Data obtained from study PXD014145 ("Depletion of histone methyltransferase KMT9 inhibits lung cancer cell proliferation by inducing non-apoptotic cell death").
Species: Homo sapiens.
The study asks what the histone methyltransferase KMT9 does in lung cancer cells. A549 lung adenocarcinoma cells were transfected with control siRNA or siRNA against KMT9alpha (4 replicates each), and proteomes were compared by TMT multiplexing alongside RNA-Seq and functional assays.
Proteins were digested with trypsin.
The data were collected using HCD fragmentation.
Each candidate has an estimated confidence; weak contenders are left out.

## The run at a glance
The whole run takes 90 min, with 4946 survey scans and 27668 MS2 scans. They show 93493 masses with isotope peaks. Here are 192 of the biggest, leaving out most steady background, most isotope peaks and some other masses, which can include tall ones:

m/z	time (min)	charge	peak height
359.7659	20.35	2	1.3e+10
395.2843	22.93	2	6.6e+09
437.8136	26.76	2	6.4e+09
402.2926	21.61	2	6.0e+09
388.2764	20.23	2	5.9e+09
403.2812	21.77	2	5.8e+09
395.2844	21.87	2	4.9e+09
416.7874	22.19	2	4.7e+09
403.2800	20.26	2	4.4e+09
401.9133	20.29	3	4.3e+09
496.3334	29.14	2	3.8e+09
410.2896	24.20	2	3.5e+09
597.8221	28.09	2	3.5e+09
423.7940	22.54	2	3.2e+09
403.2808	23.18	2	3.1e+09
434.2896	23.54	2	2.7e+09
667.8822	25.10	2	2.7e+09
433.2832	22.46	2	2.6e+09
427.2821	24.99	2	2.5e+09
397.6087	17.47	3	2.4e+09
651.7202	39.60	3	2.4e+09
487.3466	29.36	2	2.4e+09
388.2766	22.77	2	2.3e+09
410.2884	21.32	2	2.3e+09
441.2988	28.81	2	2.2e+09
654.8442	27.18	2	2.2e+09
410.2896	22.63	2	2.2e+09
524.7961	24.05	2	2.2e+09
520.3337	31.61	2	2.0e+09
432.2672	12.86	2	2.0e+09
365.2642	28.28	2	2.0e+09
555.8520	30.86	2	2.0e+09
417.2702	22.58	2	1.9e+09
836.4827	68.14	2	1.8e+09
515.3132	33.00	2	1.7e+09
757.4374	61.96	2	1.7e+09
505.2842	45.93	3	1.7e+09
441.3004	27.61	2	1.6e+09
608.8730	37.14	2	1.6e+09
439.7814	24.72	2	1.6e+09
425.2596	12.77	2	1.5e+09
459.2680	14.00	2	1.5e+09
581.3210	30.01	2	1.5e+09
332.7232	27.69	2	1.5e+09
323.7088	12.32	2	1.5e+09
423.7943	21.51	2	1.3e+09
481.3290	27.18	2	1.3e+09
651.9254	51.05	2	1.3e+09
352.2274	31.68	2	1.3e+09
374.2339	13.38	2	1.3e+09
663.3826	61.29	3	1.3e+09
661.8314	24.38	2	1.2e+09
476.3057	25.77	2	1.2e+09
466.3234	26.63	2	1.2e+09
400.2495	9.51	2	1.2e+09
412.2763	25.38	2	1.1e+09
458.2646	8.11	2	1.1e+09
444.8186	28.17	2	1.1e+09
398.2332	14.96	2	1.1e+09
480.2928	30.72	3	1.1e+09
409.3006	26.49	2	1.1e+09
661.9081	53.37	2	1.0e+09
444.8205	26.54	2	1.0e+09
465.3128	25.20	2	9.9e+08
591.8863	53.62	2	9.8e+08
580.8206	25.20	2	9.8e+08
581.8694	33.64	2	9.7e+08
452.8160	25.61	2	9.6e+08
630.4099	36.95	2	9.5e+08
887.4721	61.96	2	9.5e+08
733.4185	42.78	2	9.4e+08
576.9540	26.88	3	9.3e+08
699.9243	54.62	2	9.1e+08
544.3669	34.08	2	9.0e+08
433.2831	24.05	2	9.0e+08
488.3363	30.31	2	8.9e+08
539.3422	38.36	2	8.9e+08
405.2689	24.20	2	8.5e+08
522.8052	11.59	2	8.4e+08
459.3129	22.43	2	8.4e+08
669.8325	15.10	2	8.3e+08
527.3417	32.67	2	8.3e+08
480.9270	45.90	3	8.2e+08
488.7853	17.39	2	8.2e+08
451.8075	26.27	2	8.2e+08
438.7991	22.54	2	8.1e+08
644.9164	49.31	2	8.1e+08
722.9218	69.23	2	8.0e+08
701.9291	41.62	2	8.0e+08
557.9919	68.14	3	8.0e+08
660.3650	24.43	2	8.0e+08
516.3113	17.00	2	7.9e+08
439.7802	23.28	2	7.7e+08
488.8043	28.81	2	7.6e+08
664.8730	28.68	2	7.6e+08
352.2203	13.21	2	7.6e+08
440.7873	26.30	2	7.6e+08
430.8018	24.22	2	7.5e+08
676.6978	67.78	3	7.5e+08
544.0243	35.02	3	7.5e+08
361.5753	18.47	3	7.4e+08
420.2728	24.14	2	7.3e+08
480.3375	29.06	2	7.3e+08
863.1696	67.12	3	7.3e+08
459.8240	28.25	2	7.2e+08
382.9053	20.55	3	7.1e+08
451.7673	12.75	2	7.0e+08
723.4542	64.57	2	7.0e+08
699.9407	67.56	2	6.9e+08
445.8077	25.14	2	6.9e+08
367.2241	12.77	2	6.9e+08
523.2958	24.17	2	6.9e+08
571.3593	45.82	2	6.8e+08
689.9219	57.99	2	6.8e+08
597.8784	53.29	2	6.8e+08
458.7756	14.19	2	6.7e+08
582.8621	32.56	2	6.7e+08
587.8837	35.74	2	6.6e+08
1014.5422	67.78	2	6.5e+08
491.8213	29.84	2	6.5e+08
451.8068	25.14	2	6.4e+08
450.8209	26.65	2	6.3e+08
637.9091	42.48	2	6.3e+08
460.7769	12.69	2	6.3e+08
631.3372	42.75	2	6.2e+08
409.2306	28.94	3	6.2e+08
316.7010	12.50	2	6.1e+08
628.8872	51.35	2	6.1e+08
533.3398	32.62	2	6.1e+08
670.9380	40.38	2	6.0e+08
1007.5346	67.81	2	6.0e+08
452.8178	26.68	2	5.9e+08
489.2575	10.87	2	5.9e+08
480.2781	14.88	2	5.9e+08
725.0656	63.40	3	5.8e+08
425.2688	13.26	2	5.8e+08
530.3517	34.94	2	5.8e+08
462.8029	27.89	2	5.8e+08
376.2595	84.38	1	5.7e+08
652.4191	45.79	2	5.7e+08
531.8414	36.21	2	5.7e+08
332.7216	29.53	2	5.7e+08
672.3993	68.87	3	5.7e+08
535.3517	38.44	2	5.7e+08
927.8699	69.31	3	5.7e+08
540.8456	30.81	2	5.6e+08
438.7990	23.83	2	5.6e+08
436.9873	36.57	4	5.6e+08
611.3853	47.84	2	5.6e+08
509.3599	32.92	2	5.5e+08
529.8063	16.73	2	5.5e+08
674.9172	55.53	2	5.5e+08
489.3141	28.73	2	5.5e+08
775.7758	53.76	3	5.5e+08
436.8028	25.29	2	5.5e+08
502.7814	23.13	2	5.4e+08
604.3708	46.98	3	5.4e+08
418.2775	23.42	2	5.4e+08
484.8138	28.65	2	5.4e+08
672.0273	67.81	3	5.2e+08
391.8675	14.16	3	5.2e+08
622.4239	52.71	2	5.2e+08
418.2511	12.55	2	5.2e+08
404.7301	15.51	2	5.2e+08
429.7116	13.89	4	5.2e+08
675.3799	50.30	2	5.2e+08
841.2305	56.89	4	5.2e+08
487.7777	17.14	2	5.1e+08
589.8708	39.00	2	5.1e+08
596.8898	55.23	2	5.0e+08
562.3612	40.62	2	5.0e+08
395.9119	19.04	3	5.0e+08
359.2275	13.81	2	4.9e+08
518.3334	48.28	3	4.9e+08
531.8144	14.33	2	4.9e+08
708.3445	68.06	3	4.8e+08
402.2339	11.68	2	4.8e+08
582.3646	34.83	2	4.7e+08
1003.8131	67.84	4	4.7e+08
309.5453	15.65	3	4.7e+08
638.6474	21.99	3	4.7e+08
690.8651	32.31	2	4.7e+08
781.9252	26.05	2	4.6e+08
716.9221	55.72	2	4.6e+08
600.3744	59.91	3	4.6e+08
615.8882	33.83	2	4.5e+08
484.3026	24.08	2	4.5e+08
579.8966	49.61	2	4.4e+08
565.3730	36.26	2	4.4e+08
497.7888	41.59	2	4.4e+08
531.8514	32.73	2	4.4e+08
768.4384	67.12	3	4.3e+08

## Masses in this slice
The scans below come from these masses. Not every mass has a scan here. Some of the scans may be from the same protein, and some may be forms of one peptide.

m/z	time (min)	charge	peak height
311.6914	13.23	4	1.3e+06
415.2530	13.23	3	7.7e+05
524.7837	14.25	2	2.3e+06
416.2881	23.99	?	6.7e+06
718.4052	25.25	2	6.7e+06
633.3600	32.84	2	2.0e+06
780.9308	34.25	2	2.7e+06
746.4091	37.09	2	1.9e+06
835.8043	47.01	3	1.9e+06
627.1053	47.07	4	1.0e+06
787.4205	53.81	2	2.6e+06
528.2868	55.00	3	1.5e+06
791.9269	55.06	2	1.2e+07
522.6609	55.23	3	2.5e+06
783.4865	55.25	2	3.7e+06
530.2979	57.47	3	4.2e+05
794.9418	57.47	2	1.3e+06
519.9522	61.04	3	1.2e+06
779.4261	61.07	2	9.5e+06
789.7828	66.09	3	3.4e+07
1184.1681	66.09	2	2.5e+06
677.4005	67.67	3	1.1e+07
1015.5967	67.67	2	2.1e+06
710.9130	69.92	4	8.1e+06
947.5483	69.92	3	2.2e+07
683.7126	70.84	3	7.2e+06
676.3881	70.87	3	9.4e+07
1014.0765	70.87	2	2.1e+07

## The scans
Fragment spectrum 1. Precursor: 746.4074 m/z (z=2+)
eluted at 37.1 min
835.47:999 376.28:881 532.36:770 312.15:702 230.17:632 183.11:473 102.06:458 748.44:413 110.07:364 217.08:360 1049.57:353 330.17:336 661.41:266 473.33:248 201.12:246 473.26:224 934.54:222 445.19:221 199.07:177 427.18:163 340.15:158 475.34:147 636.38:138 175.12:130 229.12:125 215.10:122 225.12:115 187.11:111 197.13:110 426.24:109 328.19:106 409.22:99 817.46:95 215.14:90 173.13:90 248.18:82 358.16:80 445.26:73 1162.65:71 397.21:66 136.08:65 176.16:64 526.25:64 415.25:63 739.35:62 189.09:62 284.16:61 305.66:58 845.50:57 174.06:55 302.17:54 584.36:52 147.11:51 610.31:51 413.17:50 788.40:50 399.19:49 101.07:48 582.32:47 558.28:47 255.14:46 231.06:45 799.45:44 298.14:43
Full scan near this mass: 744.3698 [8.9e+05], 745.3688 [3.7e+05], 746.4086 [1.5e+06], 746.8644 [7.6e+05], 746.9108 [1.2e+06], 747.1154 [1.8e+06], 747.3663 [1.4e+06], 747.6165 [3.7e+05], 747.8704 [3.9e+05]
Peak labels: y6 at 835.47 | y1 at 376.28 | y3 at 532.36 | b3-H2O at 312.15 | tag ion at 230.17 | b2-H2O at 183.11 | immonium E at 102.06 | y5 at 748.44 | internal SE at 217.08 | y8 at 1049.57 | b3 at 330.17 | y4 at 661.41 | b2 at 201.12 | y7 at 934.54 | internal SEID at 445.19 | internal SE-H2O at 199.07 | internal EID-H2O at 340.15 | y2 at 475.34 | internal ID at 229.12 | internal DV at 215.10 | internal VS at 187.11 | internal IDV at 328.19 | y6-H2O at 817.46 | a2 at 173.13 | internal EID at 358.16 | y9 at 1162.65 | internal SE-CO at 189.09 | a3 at 302.17 | b5 at 558.28
Best hit: LSEIDVSSEGVK[TMT6plex] [99%]
From: EF-hand domain-containing protein D2 (EFHD2, Q96C19)

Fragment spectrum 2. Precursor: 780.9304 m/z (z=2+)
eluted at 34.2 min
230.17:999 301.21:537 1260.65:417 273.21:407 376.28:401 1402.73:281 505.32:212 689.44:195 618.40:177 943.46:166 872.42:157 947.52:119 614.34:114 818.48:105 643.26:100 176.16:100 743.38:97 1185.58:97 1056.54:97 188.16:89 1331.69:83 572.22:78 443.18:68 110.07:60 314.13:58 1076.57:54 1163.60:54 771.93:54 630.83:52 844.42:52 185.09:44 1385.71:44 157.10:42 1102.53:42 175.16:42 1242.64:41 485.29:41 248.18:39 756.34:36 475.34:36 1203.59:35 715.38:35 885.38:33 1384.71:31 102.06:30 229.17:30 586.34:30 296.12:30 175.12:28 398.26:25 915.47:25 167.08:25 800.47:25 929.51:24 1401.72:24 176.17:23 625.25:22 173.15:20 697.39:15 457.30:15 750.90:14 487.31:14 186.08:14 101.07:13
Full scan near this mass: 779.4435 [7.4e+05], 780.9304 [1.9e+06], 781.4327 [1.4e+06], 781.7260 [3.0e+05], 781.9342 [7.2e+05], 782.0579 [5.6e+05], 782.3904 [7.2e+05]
Peak labels: tag ion at 230.17 | b1 at 301.21 | y9 at 1260.65 | a1 at 273.21 | y1 at 376.28 | y2 at 505.32 | y4 at 689.44 | y3 at 618.40 | b7 at 943.46 | b6 at 872.42 | y6 at 947.52 | b4 at 614.34 | y5 at 818.48 | internal PSEEEA at 643.26 | b5 at 743.38 | b9 at 1185.58 | b8 at 1056.54 | internal PSEEE at 572.22 | internal PSEE at 443.18 | internal PSE at 314.13 | y7 at 1076.57 | y8 at 1163.60 | precursor-H2O++ at 771.93 | y9++ at 630.83 | a6 at 844.42 | internal PS at 185.09 | internal PS-CO at 157.10 | y9-H2O at 1242.64 | b3 at 485.29 | a5 at 715.38 | immonium E at 102.06 | a4 at 586.34 | internal PSE-H2O at 296.12 | b2 at 398.26 | a7 at 915.47 | internal PS-H2O at 167.08 | y5-H2O at 800.47 | y6-H2O at 929.51 | a3 at 457.30 | y2-H2O at 487.31
Best hit: [TMT6plex]-APSEEEALEK[TMT6plex] [99%]
From: Probable ATP-dependent RNA helicase DHX34 (DHX34, Q14147)

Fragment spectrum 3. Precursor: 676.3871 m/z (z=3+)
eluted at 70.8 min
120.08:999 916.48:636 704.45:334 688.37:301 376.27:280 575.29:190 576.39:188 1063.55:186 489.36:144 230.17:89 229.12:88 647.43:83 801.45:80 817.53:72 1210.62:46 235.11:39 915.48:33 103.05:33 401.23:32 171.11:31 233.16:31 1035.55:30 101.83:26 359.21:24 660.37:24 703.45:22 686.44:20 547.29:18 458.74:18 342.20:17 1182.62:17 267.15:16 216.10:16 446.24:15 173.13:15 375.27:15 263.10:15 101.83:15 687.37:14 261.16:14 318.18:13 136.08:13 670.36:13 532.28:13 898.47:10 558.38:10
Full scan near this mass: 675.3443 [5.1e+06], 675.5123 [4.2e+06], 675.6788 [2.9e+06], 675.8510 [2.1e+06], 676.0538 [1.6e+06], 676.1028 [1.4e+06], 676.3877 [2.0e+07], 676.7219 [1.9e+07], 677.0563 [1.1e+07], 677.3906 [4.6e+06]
Peak labels: immonium F at 120.08 | b6 at 916.48 | y5 at 704.45 | b4 at 688.37 | y1 at 376.27 | b3 at 575.29 | y3 at 576.39 | b7 at 1063.55 | y2 at 489.36 | tag ion at 230.17 | internal ID at 229.12 | y4 at 647.43 | b5 at 801.45 | y6 at 817.53 | b8 at 1210.62 | internal DF-CO at 235.11 | internal LG at 171.11 | internal FL-CO at 233.16 | a7 at 1035.55 | b1 at 359.21 | a4 at 660.37 | y5-H2O at 686.44 | a3 at 547.29 | internal IID at 342.20 | a8 at 1182.62 | internal GAS at 216.10 | b2 at 446.24 | internal DF at 263.10 | internal FL at 261.16 | internal FLG at 318.18 | b4-H2O at 670.36 | b6-H2O at 898.47 | y3-H2O at 558.38
Best hit: [TMT6plex]-ESEIIDFFLGASLK[TMT6plex] [99%]
From: Small ribosomal subunit protein uS5 (RPS2, P15880)

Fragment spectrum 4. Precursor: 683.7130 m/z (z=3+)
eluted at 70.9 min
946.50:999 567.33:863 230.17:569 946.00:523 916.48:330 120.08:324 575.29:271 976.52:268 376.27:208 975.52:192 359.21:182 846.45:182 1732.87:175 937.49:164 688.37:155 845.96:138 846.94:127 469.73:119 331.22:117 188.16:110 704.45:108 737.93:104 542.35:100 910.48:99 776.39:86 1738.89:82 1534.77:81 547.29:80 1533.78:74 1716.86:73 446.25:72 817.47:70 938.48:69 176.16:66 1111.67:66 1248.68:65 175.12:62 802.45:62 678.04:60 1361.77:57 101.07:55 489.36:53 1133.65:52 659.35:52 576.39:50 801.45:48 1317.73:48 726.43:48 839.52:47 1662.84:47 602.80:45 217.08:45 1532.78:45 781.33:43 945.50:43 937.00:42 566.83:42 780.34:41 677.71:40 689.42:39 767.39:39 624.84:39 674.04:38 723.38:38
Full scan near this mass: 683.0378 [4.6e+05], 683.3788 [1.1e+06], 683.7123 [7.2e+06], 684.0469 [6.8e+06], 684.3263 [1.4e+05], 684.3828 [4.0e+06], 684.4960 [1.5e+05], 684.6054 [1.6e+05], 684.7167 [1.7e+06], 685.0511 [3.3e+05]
Peak labels: nothing assigned
Best hit: unidentified

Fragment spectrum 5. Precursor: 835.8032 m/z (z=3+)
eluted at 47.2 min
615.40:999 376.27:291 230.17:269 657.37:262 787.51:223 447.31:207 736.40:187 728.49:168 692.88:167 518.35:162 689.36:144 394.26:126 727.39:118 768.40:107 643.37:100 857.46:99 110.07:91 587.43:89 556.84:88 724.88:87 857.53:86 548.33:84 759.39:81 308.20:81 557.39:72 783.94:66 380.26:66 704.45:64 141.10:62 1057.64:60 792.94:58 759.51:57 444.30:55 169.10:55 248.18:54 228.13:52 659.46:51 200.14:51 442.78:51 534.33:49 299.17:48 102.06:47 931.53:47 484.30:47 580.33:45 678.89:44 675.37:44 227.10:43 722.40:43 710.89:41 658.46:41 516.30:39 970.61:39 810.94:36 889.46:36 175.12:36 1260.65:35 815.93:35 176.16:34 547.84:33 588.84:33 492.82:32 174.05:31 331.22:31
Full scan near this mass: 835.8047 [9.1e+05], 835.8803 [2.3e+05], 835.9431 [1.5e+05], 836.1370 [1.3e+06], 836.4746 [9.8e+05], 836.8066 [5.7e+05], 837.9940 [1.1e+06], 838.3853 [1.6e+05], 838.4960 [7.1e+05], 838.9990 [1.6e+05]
Peak labels: y4 at 615.40 | y1 at 376.27 | tag ion at 230.17 | b3 at 787.51 | y2 at 447.31 | y5 at 728.49 | y3 at 518.35 | b7++ at 689.36 | b3++ at 394.26 | b9++ at 768.40 | b1 at 587.43 | b8++ at 724.88 | y6 at 857.53 | b9-H2O++ at 759.39 | y4++ at 308.20 | internal PA-CO at 141.10 | y8 at 1057.64 | a3 at 759.51 | internal PA at 169.10 | b4++ at 442.78 | immonium E at 102.06 | b6++ at 580.33 | internal EP at 227.10 | b2 at 658.46 | b5++ at 516.30 | y7 at 970.61 | b11++ at 889.46 | b10-H2O++ at 815.93
Best hit: [TMT6plex]-K[TMT6plex]AEPM[Oxidation]QW[Dioxidation]ASLELPAAK[TMT6plex] [90%]
From: Cysteine and histidine-rich domain-containing protein 1 (CHORDC1, Q9UHD1)

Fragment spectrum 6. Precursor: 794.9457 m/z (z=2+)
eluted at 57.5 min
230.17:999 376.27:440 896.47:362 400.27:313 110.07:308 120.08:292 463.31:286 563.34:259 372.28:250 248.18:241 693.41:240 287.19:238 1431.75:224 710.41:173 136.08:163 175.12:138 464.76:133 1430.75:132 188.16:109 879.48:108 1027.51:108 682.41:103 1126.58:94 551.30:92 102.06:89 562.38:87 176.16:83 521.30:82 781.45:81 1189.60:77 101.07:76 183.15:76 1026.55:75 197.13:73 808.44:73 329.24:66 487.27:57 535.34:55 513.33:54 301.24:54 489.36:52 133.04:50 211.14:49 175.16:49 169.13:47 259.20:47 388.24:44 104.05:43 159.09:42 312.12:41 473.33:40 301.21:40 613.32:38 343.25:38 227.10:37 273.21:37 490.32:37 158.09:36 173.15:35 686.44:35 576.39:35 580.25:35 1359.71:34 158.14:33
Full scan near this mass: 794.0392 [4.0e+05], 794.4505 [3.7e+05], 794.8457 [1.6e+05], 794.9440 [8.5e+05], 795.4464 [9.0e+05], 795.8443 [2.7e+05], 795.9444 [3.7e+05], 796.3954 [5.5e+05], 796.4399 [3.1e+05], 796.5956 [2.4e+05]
Peak labels: tag ion at 230.17 | y1 at 376.27 | b6 at 896.47 | b2 at 400.27 | immonium F at 120.08 | y2 at 463.31 | b3 at 563.34 | a2 at 372.28 | y4 at 693.41 | b1 at 287.19 | b4 at 710.41 | immonium Y at 136.08 | y6 at 879.48 | b7 at 1027.51 | a4 at 682.41 | b8 at 1126.58 | y3 at 562.38 | b5 at 781.45 | y8 at 1189.60 | y7 at 1026.55 | y5 at 808.44 | a3 at 535.34 | a1 at 259.20 | immonium M at 104.05
Best hit: [TMT6plex]-GIYFADMVSK[TMT6plex] [99%]
From: Poly [ADP-ribose] polymerase 1 (PARP1, P09874)

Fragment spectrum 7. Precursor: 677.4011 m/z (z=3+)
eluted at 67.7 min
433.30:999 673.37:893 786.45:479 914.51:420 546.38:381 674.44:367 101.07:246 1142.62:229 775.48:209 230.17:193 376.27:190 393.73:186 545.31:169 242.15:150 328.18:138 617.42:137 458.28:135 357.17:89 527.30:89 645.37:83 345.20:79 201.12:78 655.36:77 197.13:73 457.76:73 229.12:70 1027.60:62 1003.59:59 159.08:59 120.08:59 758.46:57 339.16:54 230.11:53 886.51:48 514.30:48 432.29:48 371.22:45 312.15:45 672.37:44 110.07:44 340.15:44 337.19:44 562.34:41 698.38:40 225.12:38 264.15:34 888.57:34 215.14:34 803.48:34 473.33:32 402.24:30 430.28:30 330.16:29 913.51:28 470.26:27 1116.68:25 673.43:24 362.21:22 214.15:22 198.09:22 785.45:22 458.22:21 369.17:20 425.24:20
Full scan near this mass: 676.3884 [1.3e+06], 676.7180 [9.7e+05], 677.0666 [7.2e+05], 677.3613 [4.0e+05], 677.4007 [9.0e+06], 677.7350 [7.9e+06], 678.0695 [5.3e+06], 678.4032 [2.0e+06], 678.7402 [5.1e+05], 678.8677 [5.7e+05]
Peak labels: y2 at 433.30 | b4 at 673.37 | b5 at 786.45 | b6 at 914.51 | y3 at 546.38 | y5 at 674.44 | immonium Q at 101.07 | b8 at 1142.62 | y6 at 775.48 | tag ion at 230.17 | y1 at 376.27 | b3 at 545.31 | internal QL at 242.15 | y4 at 617.42 | b2 at 458.28 | internal QID at 357.17 | b3-H2O at 527.30 | a4 at 645.37 | b1 at 345.20 | internal IS at 201.12 | b4-H2O at 655.36 | internal LT-H2O at 197.13 | internal ID at 229.12 | b7 at 1027.60 | y8 at 1003.59 | internal TG at 159.08 | y6-NH3 at 758.46 | internal TGA at 230.11 | a6 at 886.51 | internal DLT-H2O at 312.15 | y7 at 888.57 | internal LT at 215.14 | a2 at 430.28 | internal DLT at 330.16 | internal LQID at 470.26 | y9 at 1116.68 | internal QL-CO at 214.15
Best hit: [TMT6plex]-DISQLQIDLTGALGK[TMT6plex] [99%]
From: Tetratricopeptide repeat protein 27 (TTC27, Q6P3X3)

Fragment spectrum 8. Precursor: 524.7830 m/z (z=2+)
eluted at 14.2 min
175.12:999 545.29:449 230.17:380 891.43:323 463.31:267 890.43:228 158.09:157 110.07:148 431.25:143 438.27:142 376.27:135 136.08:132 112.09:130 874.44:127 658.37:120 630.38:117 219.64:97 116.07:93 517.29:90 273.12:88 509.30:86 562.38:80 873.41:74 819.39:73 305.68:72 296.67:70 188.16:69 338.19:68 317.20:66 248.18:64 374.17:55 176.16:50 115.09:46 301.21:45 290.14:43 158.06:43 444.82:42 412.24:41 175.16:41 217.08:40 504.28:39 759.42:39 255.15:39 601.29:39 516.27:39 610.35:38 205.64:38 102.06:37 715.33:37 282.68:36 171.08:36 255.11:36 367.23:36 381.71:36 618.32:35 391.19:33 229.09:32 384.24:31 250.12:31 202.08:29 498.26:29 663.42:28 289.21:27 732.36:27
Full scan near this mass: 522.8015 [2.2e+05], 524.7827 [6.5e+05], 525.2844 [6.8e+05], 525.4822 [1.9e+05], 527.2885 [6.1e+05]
Peak labels: y1 at 175.12 | b3 at 545.29 | tag ion at 230.17 | y1-NH3 at 158.09 | b2 at 431.25 | immonium R-NH3 at 112.09 | b6 at 874.44 | b4 at 658.37 | a4 at 630.38 | a3 at 517.29 | y2-NH3 at 273.12 | b1 at 317.20 | y3-NH3 at 374.17 | y2 at 290.14 | internal TD at 217.08 | y4 at 504.28 | b5 at 759.42 | y5-NH3 at 601.29 | precursor-NH3++ at 516.27 | y6-NH3 at 715.33 | y5 at 618.32 | y3 at 391.19 | internal NN at 229.09 | a1 at 289.21 | y6 at 732.36
Best hit: [TMT6plex]-SNNLTDR [99%]
From: Histone-arginine methyltransferase CARM1 (CARM1, Q86X55)

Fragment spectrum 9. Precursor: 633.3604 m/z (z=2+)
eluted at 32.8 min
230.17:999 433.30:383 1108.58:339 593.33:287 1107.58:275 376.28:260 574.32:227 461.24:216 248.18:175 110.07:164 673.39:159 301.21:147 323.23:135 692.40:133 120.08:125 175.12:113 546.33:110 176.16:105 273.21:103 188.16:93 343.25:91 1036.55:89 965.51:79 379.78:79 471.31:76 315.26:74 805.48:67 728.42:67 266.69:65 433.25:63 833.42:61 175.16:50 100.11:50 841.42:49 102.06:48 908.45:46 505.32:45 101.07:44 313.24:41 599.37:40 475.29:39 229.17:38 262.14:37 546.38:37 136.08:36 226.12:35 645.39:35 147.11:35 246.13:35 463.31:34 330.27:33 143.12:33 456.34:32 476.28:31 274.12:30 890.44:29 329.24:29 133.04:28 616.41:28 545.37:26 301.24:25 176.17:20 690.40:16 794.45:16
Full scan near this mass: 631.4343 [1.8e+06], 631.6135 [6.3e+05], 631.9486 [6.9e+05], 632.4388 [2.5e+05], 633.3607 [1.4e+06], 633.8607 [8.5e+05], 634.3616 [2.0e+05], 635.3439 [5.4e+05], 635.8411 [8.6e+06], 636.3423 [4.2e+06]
Peak labels: tag ion at 230.17 | y2 at 433.30 | y3 at 593.33 | y1 at 376.28 | b3 at 574.32 | b2 at 461.24 | b4 at 673.39 | b1 at 301.21 | y4 at 692.40 | a3 at 546.33 | a1 at 273.21 | y6 at 965.51 | y5 at 805.48 | a2 at 433.25 | b5 at 833.42 | a4 at 645.39 | b6 at 890.44 | immonium C(cam) at 133.04
Best hit: [TMT6plex]-AC[Carbamidomethyl]LVC[Carbamidomethyl]GK[TMT6plex] [99%]
From: Ubiquitin carboxyl-terminal hydrolase 39 (USP39, Q53GS9)

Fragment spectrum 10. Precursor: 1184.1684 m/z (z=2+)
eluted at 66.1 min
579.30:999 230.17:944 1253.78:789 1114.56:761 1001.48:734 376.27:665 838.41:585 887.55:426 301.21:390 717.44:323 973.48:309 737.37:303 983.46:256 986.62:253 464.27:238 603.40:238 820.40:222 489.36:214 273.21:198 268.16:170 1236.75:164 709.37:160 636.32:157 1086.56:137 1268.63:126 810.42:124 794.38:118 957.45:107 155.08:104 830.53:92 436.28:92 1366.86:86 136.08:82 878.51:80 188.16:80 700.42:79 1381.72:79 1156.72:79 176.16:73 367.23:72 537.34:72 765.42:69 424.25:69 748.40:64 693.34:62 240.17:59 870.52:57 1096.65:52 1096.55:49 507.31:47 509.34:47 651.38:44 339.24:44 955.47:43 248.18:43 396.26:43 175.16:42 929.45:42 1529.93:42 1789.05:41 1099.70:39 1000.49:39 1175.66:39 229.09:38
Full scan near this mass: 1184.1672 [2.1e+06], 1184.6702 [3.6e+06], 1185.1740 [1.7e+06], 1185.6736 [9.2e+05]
Peak labels: b3 at 579.30 | tag ion at 230.17 | y10 at 1253.78 | b8 at 1114.56 | b7 at 1001.48 | y1 at 376.27 | b6 at 838.41 | y6 at 887.55 | b1 at 301.21 | y4 at 717.44 | a7 at 973.48 | b5 at 737.37 | b7-H2O at 983.46 | y7 at 986.62 | b2 at 464.27 | y3 at 603.40 | b6-H2O at 820.40 | y2 at 489.36 | a1 at 273.21 | internal LPG at 268.16 | y10-NH3 at 1236.75 | a5 at 709.37 | b4 at 636.32 | a8 at 1086.56 | b10 at 1268.63 | a6 at 810.42 | internal PG at 155.08 | y5 at 830.53 | a2 at 436.28 | y11 at 1366.86 | immonium Y at 136.08 | y4-NH3 at 700.42 | b11 at 1381.72 | y9 at 1156.72 | internal PGIV at 367.23 | internal PGIVGL at 537.34 | internal PGIVG at 424.25 | y6-NH3 at 870.52 | b8-H2O at 1096.55 | y12 at 1529.93 | y15 at 1789.05 | y8 at 1099.70 | precursor-NH3++ at 1175.66 | internal NN at 229.09
Best hit: [TMT6plex]-AYDGTTYLPGIVGLNNIK[TMT6plex] [99%]
From: Ubiquitin carboxyl-terminal hydrolase 39 (USP39, Q53GS9)

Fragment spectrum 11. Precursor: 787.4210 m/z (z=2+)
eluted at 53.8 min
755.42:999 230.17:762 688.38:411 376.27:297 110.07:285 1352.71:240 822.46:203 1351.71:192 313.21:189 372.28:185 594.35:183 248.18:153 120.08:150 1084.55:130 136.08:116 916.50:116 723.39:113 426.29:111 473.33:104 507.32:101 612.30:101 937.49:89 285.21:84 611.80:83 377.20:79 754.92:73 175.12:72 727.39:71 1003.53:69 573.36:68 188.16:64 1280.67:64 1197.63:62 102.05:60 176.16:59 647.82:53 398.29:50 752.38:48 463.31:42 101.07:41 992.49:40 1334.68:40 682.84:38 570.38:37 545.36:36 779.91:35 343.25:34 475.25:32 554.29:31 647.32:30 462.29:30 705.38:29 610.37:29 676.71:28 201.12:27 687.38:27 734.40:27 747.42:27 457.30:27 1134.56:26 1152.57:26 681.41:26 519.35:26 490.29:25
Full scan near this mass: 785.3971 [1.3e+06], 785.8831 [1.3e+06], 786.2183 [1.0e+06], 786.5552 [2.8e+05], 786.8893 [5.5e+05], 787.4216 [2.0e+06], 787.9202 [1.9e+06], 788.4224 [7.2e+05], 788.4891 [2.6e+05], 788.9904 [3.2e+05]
Peak labels: precursor-CH4SO++ at 755.42 | tag ion at 230.17 | b4-CH4SO at 688.38 | y1 at 376.27 | y5 at 822.46 | y3 at 594.35 | immonium F at 120.08 | y7 at 1084.55 | b6-CH4SO at 916.50 | y4 at 723.39 | b2-CH4SO at 426.29 | y2 at 507.32 | y6 at 937.49 | b1 at 377.20 | b7-CH4SO at 1003.53 | b3-CH4SO at 573.36 | y8 at 1197.63 | immonium E at 102.05 | b4 at 752.38 | internal IFDV at 475.25 | a2 at 462.29 | y4-H2O at 705.38 | b8-CH4SO at 1134.56 | b2 at 490.29
Best hit: [TMT6plex]-M[Oxidation]IFDVESMK[TMT6plex] [99%]
From: Poly [ADP-ribose] polymerase 1 (PARP1, P09874)

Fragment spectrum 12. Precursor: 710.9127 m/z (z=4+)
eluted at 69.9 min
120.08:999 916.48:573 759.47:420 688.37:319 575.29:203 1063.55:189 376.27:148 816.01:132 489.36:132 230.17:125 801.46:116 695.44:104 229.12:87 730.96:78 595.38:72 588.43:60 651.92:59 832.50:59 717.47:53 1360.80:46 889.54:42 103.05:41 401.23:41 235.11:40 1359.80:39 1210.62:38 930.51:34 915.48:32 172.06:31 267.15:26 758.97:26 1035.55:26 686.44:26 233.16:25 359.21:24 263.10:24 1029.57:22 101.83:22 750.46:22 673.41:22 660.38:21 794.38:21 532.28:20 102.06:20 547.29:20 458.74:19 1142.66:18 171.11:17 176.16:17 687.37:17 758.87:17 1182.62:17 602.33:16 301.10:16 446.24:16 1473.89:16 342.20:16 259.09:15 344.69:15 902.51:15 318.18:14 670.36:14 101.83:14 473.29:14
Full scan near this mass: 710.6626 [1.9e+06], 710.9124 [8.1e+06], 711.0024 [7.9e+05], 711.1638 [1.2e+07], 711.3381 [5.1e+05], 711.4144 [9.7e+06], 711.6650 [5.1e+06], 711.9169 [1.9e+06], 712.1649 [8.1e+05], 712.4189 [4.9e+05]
Compared with scan 3, this peptide measures about 813.48 Da heavier. The peaks in common include that scan's b3, b4, b5, b6, b7, b8, y1 and y2.
Peak labels: immonium F at 120.08 | b6 at 916.48 | y10++ at 759.47 | b4 at 688.37 | b3 at 575.29 | b7 at 1063.55 | y1 at 376.27 | y11++ at 816.01 | y2 at 489.36 | tag ion at 230.17 | b5 at 801.46 | y8++ at 695.44 | internal ID at 229.12 | y9++ at 730.96 | y6++ at 595.38 | y3 at 588.43 | y7++ at 651.92 | y5 at 832.50 | y4 at 717.47 | y12++ at 889.54 | internal DF-CO at 235.11 | b8 at 1210.62 | a7 at 1035.55 | y8-H2O++ at 686.44 | b1 at 359.21 | internal DF at 263.10 | y10-H2O++ at 750.46 | internal SLK[TMT6plex]D at 673.41 | a4 at 660.38 | immonium E at 102.06 | a3 at 547.29 | internal LG at 171.11 | a8 at 1182.62 | internal K[TMT6plex]DE at 602.33 | b2 at 446.24 | internal IID at 342.20 | internal FLG at 318.18 | b4-H2O at 670.36 | internal K[TMT6plex]D at 473.29
Best hit: [TMT6plex]-ESEIIDFFLGASLK[TMT6plex]DEVLK[TMT6plex] [99%]
From: Small ribosomal subunit protein uS5 (RPS2, P15880)

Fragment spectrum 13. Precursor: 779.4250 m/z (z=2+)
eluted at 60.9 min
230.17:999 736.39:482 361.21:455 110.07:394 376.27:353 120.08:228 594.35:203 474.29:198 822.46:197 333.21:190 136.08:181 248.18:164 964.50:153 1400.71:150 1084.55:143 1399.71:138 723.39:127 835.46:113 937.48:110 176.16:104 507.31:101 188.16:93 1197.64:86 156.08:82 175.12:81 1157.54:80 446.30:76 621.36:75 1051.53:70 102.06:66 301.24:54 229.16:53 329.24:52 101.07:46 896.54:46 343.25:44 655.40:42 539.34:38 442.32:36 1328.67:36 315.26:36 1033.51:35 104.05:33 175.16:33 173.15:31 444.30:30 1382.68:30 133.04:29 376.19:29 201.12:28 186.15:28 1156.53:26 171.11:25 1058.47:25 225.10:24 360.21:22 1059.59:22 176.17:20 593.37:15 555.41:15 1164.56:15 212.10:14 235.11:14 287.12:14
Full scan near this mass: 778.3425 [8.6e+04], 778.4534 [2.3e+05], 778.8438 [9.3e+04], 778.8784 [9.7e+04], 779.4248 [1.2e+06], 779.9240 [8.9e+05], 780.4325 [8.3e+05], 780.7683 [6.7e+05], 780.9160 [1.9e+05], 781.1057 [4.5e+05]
Compared with scan 11, this peptide measures about 15.99 Da lighter. The peaks in common include that scan's y1, y2, y3, y4, y5, y6, y7 and y8. Moved by the same mass: that scan's b1 to 361.21, b2 to 474.29, b4 to 736.39.
Peak labels: tag ion at 230.17 | b4 at 736.39 | b1 at 361.21 | y1 at 376.27 | immonium F at 120.08 | y3 at 594.35 | b2 at 474.29 | y5 at 822.46 | a1 at 333.21 | b6 at 964.50 | y7 at 1084.55 | y4 at 723.39 | b5 at 835.46 | y6 at 937.48 | y2 at 507.31 | y8 at 1197.64 | a2 at 446.30 | b3 at 621.36 | b7 at 1051.53 | immonium E at 102.06 | b7-H2O at 1033.51 | immonium M at 104.05 | internal IFD at 376.19 | a3 at 593.37 | b8-H2O at 1164.56
Best hit: [TMT6plex]-MIFDVESMK[TMT6plex] [99%]
From: Poly [ADP-ribose] polymerase 1 (PARP1, P09874)

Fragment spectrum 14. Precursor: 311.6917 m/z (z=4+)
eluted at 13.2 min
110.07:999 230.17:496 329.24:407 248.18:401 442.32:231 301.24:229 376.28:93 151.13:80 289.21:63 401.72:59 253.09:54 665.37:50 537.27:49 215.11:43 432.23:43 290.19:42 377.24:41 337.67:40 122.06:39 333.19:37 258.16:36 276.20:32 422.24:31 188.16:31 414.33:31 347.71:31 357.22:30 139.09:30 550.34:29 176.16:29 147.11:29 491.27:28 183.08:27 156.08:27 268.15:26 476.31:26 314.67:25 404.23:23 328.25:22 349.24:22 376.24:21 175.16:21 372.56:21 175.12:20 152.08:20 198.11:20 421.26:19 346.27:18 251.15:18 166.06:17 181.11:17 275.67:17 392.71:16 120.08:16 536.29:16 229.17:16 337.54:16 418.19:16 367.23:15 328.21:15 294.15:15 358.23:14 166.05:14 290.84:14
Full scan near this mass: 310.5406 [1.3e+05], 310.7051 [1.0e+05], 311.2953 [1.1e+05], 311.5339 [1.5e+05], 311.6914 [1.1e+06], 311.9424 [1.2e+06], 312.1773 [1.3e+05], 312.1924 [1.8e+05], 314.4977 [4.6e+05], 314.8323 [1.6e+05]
Peak labels: immonium H at 110.07 | tag ion at 230.17 | b1 at 329.24 | b2 at 442.32 | a1 at 301.24 | y1 at 376.28 | y5++ at 401.72 | internal HD at 253.09 | y4 at 665.37 | b3++ at 290.19 | y4++ at 333.19 | a2 at 414.33 | b4++ at 347.71 | y3 at 550.34 | y5+++ at 268.15 | internal LH at 251.15 | y3++ at 275.67 | y5-H2O++ at 392.71
Best hit: [TMT6plex]-VLHDSSK[TMT6plex] [98%]
From: Spliceosome associated factor 3, U4/U6 recycling protein (SART3, Q15020)

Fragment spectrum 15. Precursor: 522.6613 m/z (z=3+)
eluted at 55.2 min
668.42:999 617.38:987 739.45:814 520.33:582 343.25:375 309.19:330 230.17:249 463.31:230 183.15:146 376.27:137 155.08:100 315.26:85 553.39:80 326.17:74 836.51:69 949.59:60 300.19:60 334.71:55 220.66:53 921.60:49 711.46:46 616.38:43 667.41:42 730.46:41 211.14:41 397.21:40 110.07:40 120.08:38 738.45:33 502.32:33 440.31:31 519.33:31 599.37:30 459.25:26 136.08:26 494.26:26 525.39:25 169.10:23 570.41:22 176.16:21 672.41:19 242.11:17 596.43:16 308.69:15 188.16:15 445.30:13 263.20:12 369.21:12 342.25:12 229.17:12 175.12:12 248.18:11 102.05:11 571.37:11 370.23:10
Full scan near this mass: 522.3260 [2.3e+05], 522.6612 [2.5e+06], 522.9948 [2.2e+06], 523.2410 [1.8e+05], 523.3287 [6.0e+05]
Peak labels: b4 at 668.42 | y4 at 617.38 | b5 at 739.45 | y3 at 520.33 | b1 at 343.25 | y4++ at 309.19 | tag ion at 230.17 | y2 at 463.31 | internal PL-CO at 183.15 | y1 at 376.27 | internal PG at 155.08 | a1 at 315.26 | b3 at 553.39 | internal PLD at 326.17 | b6 at 836.51 | b7 at 949.59 | y4-H2O++ at 300.19 | a7 at 921.60 | a5 at 711.46 | y5 at 730.46 | internal PL at 211.14 | internal PLDA at 397.21 | y3-H2O at 502.32 | b2 at 440.31 | y4-H2O at 599.37 | internal PLDAP at 494.26 | a3 at 525.39 | internal AP at 169.10 | internal PGS at 242.11 | y2-H2O at 445.30
Best hit: [TMT6plex]-LPLDAPLPGSK[TMT6plex] [99%]
From: TBC1 domain family member 10A (TBC1D10A, Q9BXI6)

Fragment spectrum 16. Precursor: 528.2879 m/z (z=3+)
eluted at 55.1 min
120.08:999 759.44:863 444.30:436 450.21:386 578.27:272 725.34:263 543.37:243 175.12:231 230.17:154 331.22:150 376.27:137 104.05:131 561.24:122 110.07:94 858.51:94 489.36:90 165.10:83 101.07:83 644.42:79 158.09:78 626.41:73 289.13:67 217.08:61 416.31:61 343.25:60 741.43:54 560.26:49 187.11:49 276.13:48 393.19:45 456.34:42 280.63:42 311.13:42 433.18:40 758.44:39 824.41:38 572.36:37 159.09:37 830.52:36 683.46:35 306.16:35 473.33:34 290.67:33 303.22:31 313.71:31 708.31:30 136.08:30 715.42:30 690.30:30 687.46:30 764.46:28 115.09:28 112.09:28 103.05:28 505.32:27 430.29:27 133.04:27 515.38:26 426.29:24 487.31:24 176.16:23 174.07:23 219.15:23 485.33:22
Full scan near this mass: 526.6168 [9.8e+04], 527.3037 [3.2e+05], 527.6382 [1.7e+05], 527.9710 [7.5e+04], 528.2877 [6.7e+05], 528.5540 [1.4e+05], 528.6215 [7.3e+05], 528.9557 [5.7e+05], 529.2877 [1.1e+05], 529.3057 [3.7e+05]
Peak labels: immonium F at 120.08 | b5 at 759.44 | b2 at 444.30 | y4 at 450.21 | y5 at 578.27 | y6 at 725.34 | b3 at 543.37 | y1 at 175.12 | tag ion at 230.17 | b1 at 331.22 | immonium M at 104.05 | y5-NH3 at 561.24 | b6 at 858.51 | immonium Q at 101.07 | b4 at 644.42 | y1-NH3 at 158.09 | b4-H2O at 626.41 | y2-NH3 at 289.13 | internal TD at 217.08 | a2 at 416.31 | b5-H2O at 741.43 | y5-H2O at 560.26 | internal FQ at 276.13 | y3 at 393.19 | y5-H2O++ at 280.63 | y4-NH3 at 433.18 | y7 at 824.41 | a6 at 830.52 | y2 at 306.16 | a1 at 303.22 | y6-NH3 at 708.31 | immonium R-NH3 at 112.09 | a3 at 515.38 | b2-H2O at 426.29
Best hit: [TMT6plex]-TIVTDVFQGSMR [99%]
From: Ubiquitin carboxyl-terminal hydrolase 39 (USP39, Q53GS9)

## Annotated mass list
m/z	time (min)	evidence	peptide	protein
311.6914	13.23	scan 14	[TMT6plex]-VLHDSSK[TMT6plex]	SART3
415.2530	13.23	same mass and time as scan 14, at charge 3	[TMT6plex]-VLHDSSK[TMT6plex]	SART3
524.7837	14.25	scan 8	[TMT6plex]-SNNLTDR	CARM1
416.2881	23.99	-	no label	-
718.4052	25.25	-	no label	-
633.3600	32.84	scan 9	[TMT6plex]-AC[Carbamidomethyl]LVC[Carbamidomethyl]GK[TMT6plex]	USP39
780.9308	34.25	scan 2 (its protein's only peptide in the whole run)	[TMT6plex]-APSEEEALEK[TMT6plex]	DHX34 (rests on one peptide)
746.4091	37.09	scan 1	LSEIDVSSEGVK[TMT6plex]	EFHD2
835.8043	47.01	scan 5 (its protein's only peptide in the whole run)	[TMT6plex]-K[TMT6plex]AEPM[Oxidation]QW[Dioxidation]ASLELPAAK[TMT6plex]	CHORDC1 (rests on one peptide)
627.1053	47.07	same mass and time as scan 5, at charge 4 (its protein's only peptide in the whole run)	[TMT6plex]-K[TMT6plex]AEPM[Oxidation]QW[Dioxidation]ASLELPAAK[TMT6plex]	CHORDC1 (rests on one peptide)
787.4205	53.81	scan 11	[TMT6plex]-M[Oxidation]IFDVESMK[TMT6plex]	PARP1
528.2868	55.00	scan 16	[TMT6plex]-TIVTDVFQGSMR	USP39
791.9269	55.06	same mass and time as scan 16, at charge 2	[TMT6plex]-TIVTDVFQGSMR	USP39
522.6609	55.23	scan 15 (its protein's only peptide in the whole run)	[TMT6plex]-LPLDAPLPGSK[TMT6plex]	TBC1D10A (rests on one peptide)
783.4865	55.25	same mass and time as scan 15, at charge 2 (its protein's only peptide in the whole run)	[TMT6plex]-LPLDAPLPGSK[TMT6plex]	TBC1D10A (rests on one peptide)
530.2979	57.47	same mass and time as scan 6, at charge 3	[TMT6plex]-GIYFADMVSK[TMT6plex]	PARP1
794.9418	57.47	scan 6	[TMT6plex]-GIYFADMVSK[TMT6plex]	PARP1
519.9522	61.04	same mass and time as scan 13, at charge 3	[TMT6plex]-MIFDVESMK[TMT6plex]	PARP1
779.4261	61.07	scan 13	[TMT6plex]-MIFDVESMK[TMT6plex]	PARP1
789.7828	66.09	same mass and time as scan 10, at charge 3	[TMT6plex]-AYDGTTYLPGIVGLNNIK[TMT6plex]	USP39
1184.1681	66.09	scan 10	[TMT6plex]-AYDGTTYLPGIVGLNNIK[TMT6plex]	USP39
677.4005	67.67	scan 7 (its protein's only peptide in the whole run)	[TMT6plex]-DISQLQIDLTGALGK[TMT6plex]	TTC27 (rests on one peptide)
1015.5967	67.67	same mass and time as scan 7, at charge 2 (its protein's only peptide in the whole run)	[TMT6plex]-DISQLQIDLTGALGK[TMT6plex]	TTC27 (rests on one peptide)
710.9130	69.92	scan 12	[TMT6plex]-ESEIIDFFLGASLK[TMT6plex]DEVLK[TMT6plex]	RPS2
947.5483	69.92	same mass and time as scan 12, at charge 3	[TMT6plex]-ESEIIDFFLGASLK[TMT6plex]DEVLK[TMT6plex]	RPS2
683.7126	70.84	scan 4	no label	-
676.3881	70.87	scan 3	[TMT6plex]-ESEIIDFFLGASLK[TMT6plex]	RPS2
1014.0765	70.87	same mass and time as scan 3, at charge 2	[TMT6plex]-ESEIIDFFLGASLK[TMT6plex]	RPS2

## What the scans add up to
- Scans 3 and 12: 2 peptides of Small ribosomal subunit protein uS5 (RPS2, P15880). These scans cover residues 90-108 of its 293 residues.
- Scans 6, 11 and 13: 2 peptides of Poly [ADP-ribose] polymerase 1 (PARP1, P09874). These scans cover residues 675-683 and 894-903 of its 1014 residues.
- Scans 9, 10 and 16: 3 peptides of Ubiquitin carboxyl-terminal hydrolase 39 (USP39, Q53GS9). These scans cover residues 135-141, 214-231 and 343-354 of its 565 residues.